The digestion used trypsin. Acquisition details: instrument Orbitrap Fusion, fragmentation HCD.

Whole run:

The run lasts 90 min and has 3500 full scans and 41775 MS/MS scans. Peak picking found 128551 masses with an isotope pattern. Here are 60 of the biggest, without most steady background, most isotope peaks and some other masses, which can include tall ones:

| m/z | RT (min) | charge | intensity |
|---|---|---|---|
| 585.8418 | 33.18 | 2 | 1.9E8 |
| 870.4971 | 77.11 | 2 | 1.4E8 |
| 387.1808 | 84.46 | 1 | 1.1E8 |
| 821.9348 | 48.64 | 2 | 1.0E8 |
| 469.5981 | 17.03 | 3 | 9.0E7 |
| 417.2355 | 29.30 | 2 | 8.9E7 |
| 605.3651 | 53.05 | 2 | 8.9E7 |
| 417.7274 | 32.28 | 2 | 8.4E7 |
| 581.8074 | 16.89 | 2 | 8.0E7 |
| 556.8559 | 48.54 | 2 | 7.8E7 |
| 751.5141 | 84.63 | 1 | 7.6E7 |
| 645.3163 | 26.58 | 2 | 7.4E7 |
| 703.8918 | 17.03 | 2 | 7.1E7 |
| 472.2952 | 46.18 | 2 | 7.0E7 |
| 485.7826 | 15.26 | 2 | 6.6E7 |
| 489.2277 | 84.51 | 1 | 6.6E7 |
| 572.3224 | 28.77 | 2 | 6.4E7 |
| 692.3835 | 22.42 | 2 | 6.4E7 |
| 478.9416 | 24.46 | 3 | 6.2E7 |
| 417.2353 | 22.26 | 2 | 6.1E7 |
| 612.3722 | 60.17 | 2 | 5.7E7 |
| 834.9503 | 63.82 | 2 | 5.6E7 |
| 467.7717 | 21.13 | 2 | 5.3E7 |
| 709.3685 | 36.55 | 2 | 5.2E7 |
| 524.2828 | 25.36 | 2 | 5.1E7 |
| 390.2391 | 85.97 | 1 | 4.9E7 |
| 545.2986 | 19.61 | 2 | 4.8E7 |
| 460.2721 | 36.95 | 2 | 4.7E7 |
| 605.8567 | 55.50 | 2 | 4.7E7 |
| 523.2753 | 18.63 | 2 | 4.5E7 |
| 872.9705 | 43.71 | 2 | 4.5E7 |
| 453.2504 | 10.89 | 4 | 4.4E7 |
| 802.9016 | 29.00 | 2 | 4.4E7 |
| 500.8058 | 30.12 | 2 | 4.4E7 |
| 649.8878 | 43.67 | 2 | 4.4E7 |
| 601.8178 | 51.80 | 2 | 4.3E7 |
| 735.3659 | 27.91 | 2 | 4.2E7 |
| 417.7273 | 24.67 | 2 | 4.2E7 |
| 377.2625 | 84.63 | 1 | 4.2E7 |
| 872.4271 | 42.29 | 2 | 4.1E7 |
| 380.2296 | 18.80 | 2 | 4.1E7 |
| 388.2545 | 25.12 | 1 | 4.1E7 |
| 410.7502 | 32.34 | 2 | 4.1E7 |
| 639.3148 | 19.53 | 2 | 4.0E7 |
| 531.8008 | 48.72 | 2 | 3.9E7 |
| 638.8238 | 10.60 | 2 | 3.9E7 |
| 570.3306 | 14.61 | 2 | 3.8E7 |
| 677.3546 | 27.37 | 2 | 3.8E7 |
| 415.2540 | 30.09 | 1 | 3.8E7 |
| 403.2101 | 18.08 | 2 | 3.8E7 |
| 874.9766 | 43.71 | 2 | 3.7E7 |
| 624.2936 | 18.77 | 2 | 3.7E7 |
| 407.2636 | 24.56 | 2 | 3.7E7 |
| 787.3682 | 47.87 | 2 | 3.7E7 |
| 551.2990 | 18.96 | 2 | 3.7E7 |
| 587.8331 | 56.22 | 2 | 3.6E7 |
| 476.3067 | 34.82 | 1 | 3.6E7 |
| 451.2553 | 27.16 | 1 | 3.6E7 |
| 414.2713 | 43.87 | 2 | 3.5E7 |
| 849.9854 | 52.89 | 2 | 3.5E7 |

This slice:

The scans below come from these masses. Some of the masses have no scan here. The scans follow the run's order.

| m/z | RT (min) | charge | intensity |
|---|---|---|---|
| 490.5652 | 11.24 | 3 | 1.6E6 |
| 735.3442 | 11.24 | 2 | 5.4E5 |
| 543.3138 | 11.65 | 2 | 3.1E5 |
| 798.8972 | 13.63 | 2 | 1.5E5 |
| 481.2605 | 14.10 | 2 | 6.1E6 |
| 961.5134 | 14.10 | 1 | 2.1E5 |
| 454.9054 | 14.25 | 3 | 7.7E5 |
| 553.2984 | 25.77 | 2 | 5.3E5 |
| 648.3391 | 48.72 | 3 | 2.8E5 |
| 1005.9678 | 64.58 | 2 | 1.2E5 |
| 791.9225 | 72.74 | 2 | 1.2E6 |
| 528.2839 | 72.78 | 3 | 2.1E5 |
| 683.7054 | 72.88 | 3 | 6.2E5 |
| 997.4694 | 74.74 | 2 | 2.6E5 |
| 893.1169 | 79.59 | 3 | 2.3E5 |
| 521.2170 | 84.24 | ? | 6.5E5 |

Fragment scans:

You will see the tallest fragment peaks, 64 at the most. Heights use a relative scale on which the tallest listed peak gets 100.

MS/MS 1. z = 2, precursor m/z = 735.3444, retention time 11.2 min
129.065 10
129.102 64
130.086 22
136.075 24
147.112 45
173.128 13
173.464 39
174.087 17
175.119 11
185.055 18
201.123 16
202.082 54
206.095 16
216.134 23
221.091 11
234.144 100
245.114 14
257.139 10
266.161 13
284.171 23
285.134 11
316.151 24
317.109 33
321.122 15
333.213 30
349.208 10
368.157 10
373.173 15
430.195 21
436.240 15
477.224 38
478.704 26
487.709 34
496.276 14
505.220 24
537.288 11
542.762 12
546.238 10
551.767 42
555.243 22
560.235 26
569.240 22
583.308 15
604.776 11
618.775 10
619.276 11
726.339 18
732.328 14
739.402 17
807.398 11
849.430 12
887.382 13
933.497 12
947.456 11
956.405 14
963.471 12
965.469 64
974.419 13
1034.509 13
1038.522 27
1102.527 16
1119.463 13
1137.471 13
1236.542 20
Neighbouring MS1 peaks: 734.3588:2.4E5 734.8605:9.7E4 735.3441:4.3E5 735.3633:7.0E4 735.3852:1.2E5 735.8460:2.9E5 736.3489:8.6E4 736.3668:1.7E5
Fragment matches:
129.102  y1-H2O
130.086  y1-NH3
136.075  Y immonium
147.112  y1
216.134  y2-H2O
221.091  b2
234.144  y2
257.139  internal FH-CO
285.134  internal FH
333.213  y3
368.157  b3
477.224  a4
478.704  b9-H2O²⁺
487.709  b9²⁺
496.276  y4
505.220  b4
542.762  y10-H2O²⁺
551.767  y10²⁺
560.235  b10-H2O²⁺
569.240  b10²⁺
583.308  y5
618.775  b11²⁺
619.276  b11²⁺+i
726.339  precursor-H2O²⁺
807.398  y7
887.382  b8
947.456  y9-H2O
956.405  b9-H2O
965.469  y9
974.419  b9
1102.527  y10
1119.463  b10-H2O
1137.471  b10
1236.542  b11
ID: YGFHGTSHSYVSK [firm, 99%]

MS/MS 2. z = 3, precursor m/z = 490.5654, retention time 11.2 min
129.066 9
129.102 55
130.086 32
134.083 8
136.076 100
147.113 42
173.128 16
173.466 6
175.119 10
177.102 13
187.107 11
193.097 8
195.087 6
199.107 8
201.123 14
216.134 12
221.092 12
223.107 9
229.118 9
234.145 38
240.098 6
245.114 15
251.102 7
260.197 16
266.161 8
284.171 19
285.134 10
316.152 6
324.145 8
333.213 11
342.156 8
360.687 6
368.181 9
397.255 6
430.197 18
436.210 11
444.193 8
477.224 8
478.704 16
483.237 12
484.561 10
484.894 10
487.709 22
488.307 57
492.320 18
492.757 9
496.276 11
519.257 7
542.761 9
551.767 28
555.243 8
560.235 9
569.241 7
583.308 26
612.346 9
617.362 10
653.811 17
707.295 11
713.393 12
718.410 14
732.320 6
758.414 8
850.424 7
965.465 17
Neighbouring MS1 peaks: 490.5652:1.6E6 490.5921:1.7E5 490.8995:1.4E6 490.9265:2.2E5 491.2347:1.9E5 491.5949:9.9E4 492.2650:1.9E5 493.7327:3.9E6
The same neutral mass as scan 1, at another charge and at about the same time. Recurring here: that scan's b10²⁺, y1, y2, y3, y4, y5, y9 and y10²⁺.
Fragment matches:
129.102  y1-H2O
130.086  y1-NH3
136.076  Y immonium
147.113  y1
187.107  internal VS
193.097  a2
195.087  internal HG
216.134  y2-H2O
221.092  b2
223.107  internal SY-CO
234.145  y2
251.102  internal SY
285.134  internal FH
333.213  y3
342.156  internal GFH
360.687  y6²⁺
368.181  y10³⁺
436.210  y12³⁺
444.193  b8²⁺
478.704  b9-H2O²⁺
483.237  y9²⁺
484.561  precursor-H2O³⁺
484.894  precursor-NH3³⁺
487.709  b9²⁺
496.276  y4
542.761  y10-H2O²⁺
551.767  y10²⁺
560.235  b10-H2O²⁺
569.241  b10²⁺
583.308  y5
653.811  y12²⁺
965.465  y9
ID: YGFHGTSHSYVSK [firm, 99%]

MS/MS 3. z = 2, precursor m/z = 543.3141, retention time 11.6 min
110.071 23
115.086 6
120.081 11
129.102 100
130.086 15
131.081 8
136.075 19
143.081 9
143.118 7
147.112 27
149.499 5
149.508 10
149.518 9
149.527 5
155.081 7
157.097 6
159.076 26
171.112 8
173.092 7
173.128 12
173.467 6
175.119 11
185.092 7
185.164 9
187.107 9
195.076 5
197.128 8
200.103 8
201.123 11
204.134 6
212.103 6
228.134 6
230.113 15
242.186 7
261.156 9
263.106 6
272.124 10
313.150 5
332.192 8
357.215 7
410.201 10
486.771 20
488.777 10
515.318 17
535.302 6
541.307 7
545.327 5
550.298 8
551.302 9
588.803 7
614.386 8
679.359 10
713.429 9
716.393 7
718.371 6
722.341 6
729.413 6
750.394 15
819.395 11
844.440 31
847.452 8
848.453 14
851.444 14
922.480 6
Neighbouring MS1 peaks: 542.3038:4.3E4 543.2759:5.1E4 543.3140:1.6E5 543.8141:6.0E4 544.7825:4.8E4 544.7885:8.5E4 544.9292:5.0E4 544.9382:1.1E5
Fragment matches:
129.102  y1-H2O
130.086  y1-NH3
147.112  y1
242.186  b2
357.215  b3
486.771  y9²⁺
515.318  y5
614.386  y6
729.413  y7
844.440  y8
922.480  b9-NH3
ID: IKDDVPATVK [firm, 99%]

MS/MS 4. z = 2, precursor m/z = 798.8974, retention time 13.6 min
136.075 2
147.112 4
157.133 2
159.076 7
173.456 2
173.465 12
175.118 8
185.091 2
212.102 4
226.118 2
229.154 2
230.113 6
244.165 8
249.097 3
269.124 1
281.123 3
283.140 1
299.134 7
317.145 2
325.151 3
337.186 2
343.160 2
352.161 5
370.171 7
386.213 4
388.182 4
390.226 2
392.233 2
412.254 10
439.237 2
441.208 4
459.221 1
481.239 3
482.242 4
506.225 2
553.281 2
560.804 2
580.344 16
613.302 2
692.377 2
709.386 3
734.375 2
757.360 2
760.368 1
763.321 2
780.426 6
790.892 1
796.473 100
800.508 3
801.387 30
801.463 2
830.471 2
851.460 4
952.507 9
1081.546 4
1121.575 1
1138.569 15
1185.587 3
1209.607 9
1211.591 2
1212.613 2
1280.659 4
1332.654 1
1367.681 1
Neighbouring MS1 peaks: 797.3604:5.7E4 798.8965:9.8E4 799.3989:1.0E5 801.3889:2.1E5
Fragment matches: none
ID: not identified

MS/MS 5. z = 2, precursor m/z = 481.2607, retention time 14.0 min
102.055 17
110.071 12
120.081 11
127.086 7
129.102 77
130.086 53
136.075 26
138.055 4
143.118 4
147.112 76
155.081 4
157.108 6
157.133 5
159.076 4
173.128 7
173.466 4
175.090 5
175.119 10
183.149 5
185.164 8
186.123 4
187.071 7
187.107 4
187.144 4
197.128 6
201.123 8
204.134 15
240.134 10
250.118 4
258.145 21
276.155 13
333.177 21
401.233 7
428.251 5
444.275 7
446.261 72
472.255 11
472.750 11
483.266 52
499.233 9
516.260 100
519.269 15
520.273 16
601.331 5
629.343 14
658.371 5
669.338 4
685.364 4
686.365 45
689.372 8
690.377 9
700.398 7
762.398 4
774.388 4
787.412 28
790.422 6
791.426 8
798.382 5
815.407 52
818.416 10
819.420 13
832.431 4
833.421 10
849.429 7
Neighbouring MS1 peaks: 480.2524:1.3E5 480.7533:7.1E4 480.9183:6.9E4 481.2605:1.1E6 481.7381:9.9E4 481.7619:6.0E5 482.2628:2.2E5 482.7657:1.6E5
Fragment matches:
102.055  E immonium
129.102  y1-H2O
130.086  y1-NH3
147.112  y1
159.076  internal GE-CO
187.071  internal GE
250.118  b4-NH3²⁺
258.145  y2-H2O
276.155  y2
333.177  y3
401.233  b3
428.251  y4-H2O
446.261  y4
472.255  precursor-H2O²⁺
472.750  precursor-NH3²⁺
499.233  b4-NH3
516.260  b4
629.343  b5
658.371  a6
669.338  b6-NH3
686.365  b6
787.412  a7
798.382  b7-NH3
815.407  b7
ID: RIMDLGEK [firm, 99%]

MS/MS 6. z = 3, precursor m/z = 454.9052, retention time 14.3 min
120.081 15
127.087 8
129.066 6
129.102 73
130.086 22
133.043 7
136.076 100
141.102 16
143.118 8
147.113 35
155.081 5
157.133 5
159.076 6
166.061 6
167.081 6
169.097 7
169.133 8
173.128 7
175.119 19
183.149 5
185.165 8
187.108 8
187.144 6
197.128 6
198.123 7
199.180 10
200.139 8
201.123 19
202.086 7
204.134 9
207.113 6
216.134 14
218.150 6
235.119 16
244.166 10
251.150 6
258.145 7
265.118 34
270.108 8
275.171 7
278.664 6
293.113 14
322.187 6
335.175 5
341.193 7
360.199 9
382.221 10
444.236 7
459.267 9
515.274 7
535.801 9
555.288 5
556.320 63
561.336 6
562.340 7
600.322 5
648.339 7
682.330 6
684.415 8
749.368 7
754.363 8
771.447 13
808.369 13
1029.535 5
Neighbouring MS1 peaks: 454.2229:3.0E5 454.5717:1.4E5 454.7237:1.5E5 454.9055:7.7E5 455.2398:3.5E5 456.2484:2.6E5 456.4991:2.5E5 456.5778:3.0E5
Fragment matches:
136.076  Y immonium
175.119  y1
265.118  a2
278.664  y5²⁺
293.113  b2
360.199  y3
459.267  y4
535.801  y10²⁺
556.320  y5
600.322  y11²⁺
684.415  y6
771.447  y7
ID: YEADLSKPVGQR [firm, 99%]

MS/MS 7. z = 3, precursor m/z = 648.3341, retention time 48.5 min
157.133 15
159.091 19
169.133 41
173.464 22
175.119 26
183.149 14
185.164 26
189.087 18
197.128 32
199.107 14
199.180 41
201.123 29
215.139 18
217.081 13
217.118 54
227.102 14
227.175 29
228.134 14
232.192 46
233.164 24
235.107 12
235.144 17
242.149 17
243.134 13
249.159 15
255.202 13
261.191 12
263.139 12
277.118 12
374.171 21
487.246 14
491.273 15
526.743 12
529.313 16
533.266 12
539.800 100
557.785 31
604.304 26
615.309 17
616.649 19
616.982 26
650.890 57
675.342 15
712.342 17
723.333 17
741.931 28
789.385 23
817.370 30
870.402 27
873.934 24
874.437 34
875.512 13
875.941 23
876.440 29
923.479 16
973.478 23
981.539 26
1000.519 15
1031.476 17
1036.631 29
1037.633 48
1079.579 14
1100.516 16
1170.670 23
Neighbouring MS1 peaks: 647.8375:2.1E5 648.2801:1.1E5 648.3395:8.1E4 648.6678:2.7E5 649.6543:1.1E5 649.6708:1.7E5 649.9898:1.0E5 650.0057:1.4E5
Fragment matches:
169.133  a2
175.119  y1
197.128  b2
533.266  y4
604.304  y5
615.309  y16³⁺
675.342  y6
789.385  y7
873.934  y15²⁺
874.437  y15²⁺+i
875.941  b16-H2O²⁺
876.440  b16-H2O²⁺+i
ID: VPPFEIKDDINAAEQTR [good, 90%]

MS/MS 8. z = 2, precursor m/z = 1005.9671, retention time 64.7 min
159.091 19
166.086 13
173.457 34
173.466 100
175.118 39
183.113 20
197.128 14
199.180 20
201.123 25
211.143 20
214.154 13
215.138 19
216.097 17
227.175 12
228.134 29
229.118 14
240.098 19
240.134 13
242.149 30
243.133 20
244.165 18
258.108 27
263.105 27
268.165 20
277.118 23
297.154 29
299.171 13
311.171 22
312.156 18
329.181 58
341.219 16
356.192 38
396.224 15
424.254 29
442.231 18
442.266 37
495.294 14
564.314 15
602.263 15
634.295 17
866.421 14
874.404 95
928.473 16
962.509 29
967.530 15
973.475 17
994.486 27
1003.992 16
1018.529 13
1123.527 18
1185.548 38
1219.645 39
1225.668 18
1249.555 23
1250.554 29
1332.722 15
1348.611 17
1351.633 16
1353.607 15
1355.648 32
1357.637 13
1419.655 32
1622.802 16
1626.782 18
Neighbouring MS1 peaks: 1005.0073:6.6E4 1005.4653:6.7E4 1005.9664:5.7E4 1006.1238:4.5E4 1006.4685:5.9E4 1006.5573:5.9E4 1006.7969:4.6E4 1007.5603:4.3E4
Fragment matches:
159.091  W immonium
175.118  y1
240.098  b3-H2O
258.108  b3
874.404  y7
973.475  y8
1185.548  y10-CH4SO
1249.555  y10
1250.554  y10+i
1348.611  y11
1355.648  y12-CH4SO
1419.655  b13
ID: GAEFSVAVM(+15.99)EVPWEEASR selected as M+1 [fair, 75%]

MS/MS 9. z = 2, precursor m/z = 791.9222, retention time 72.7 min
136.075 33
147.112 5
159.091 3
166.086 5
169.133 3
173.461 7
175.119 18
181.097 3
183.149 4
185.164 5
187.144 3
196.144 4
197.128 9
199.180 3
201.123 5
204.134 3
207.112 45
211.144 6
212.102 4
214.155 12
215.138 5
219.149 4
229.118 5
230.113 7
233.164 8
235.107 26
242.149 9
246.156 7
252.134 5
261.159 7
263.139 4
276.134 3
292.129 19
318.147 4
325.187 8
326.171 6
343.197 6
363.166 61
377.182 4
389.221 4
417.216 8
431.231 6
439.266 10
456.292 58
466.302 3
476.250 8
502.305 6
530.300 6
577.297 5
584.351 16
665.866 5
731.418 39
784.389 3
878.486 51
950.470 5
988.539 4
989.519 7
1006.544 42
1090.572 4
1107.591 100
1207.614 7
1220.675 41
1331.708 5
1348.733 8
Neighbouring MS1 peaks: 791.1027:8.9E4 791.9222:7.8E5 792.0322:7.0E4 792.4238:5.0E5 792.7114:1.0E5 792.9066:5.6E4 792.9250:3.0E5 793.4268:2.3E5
Fragment matches:
136.075  Y immonium
175.119  y1
183.149  internal PL-CO
187.144  internal IT-CO
197.128  internal IT-H2O
207.112  a2
211.144  internal PL
212.102  internal TQ-H2O
214.155  internal QI-CO
215.138  internal IT
230.113  internal TQ
235.107  b2
242.149  internal QI
246.156  y2
276.134  internal QF
292.129  internal YQ
325.187  internal QIT-H2O
343.197  internal QIT
363.166  b3
377.182  internal TQF
431.231  y7-NH3²⁺
439.266  y4-NH3
456.292  y4
476.250  b4
577.297  b5
584.351  y5
665.866  y11-H2O²⁺
731.418  y6
878.486  y7
989.519  y8-NH3
1006.544  y8
1090.572  y9-NH3
1107.591  y9
1220.675  y10
1331.708  y11-NH3
1348.733  y11
ID: AYQITQFFQPLAR [firm, 99%]

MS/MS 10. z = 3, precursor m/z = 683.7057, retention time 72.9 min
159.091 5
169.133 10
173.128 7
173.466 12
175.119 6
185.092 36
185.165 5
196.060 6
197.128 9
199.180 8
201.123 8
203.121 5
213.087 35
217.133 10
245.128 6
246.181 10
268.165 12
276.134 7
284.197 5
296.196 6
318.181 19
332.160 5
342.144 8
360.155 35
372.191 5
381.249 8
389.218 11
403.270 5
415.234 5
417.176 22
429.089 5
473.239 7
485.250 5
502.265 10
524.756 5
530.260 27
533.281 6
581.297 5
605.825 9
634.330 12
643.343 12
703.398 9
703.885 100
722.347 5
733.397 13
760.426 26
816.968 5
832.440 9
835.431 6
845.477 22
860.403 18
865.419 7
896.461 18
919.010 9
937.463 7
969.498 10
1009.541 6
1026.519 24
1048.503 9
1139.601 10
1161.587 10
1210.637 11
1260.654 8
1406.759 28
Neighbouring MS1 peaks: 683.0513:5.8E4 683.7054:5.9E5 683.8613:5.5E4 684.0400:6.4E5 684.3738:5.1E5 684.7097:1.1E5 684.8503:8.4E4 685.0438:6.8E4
Fragment matches:
169.133  internal PV-CO
185.092  a2
197.128  internal PV
213.087  b2
217.133  internal PF-CO
245.128  internal PF
246.181  y2
268.165  internal PVA
284.197  internal GLI
318.181  internal FGL
332.160  a3
342.144  b3-H2O
360.155  b3
381.249  internal GLIP
415.234  internal PFGL
417.176  b4
485.250  y9²⁺
502.265  a5
530.260  b5
605.825  y12²⁺
643.343  b6
703.398  y7
703.885  y14²⁺
760.426  y15²⁺
816.968  y16²⁺
832.440  y8
845.477  y17²⁺
919.010  y18²⁺
969.498  y9
1026.519  y10
1139.601  y11
1210.637  y12
1406.759  y14
ID: DPFGLIPVALGHEGTGEIVK [firm, 99%]

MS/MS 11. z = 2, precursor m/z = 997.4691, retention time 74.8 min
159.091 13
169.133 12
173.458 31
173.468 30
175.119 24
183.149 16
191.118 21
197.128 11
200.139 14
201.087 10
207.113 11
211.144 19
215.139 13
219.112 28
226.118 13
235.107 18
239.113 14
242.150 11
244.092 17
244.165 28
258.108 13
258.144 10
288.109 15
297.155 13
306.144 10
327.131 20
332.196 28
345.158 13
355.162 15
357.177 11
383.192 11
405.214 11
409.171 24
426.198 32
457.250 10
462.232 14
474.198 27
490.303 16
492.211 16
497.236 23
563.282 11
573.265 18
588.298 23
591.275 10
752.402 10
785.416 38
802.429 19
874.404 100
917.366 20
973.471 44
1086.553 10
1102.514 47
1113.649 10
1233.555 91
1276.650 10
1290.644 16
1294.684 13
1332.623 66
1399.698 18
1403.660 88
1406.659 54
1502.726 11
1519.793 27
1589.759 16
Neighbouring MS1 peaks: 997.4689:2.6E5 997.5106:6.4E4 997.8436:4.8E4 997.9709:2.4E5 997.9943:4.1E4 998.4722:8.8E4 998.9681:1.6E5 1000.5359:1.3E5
Fragment matches:
159.091  W immonium
169.133  internal VP-CO
175.119  y1
197.128  internal VP
201.087  internal AE
207.113  internal FS-CO
235.107  internal FS
258.108  b3
258.144  internal SVA
405.214  internal FSVA
462.232  y4
474.198  b5-H2O
492.211  b5
563.282  a6
573.265  b6-H2O
591.275  b6
874.404  y7
973.471  y8
1102.514  y9
1233.555  y10
1332.623  y11
1403.660  b13
1502.726  y13
1589.759  y14
ID: GAEFSVAVMEVPWEEASR [firm, 99%]

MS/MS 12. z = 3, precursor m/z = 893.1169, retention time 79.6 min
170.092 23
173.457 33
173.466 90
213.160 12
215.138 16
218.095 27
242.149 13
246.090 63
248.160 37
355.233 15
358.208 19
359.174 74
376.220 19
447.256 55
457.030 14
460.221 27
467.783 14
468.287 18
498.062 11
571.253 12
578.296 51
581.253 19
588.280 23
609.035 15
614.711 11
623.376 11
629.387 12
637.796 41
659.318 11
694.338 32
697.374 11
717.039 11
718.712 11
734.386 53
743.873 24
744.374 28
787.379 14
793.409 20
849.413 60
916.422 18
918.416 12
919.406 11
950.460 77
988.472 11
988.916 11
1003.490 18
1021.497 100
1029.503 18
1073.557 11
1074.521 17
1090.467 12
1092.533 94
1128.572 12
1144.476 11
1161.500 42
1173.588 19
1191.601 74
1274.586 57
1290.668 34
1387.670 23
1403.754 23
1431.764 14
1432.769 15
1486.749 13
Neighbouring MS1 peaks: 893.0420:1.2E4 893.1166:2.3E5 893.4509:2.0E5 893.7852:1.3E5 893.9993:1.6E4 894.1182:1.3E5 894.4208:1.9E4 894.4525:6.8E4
Fragment matches:
213.160  internal LV
215.138  internal IT
218.095  a2
242.149  internal GAI
246.090  b2
248.160  y2
355.233  internal GAIL
358.208  y3-H2O
359.174  b3
376.220  y3
447.256  y4
460.221  b4
571.253  b6-NH3
578.296  y5
588.280  b6
659.318  b7
734.386  y7
787.379  b8
849.413  y8
918.416  b9
950.460  y9
1003.490  y10-H2O
1021.497  y10
1074.521  y11-H2O
1090.467  b11
1092.533  y11
1144.476  b12-NH3
1161.500  b12
1173.588  y12-H2O
1191.601  y12
1274.586  b13
1290.668  y13
1387.670  b14
1403.754  y14
1486.749  b15
ID: NMITGAAQMDGAILVVAATDGVMAQTK [firm, 99%]

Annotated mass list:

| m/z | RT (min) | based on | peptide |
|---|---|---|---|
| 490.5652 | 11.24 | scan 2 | YGFHGTSHSYVSK |
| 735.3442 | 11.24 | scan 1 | YGFHGTSHSYVSK |
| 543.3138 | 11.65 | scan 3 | IKDDVPATVK |
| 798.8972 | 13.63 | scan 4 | unlabelled |
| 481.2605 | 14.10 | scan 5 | RIMDLGEK |
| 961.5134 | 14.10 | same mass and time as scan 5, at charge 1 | RIMDLGEK |
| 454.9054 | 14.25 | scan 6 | YEADLSKPVGQR |
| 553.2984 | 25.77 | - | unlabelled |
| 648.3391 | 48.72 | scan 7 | VPPFEIKDDINAAEQTR |
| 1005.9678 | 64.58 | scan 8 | GAEFSVAVM(+15.99)EVPWEEASR selected as M+1 (uncertain) |
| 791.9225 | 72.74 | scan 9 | AYQITQFFQPLAR |
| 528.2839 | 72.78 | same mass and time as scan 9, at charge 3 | AYQITQFFQPLAR |
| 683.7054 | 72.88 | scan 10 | DPFGLIPVALGHEGTGEIVK |
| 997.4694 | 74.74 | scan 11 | GAEFSVAVMEVPWEEASR |
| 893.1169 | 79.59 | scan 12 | NMITGAAQMDGAILVVAATDGVMAQTK |
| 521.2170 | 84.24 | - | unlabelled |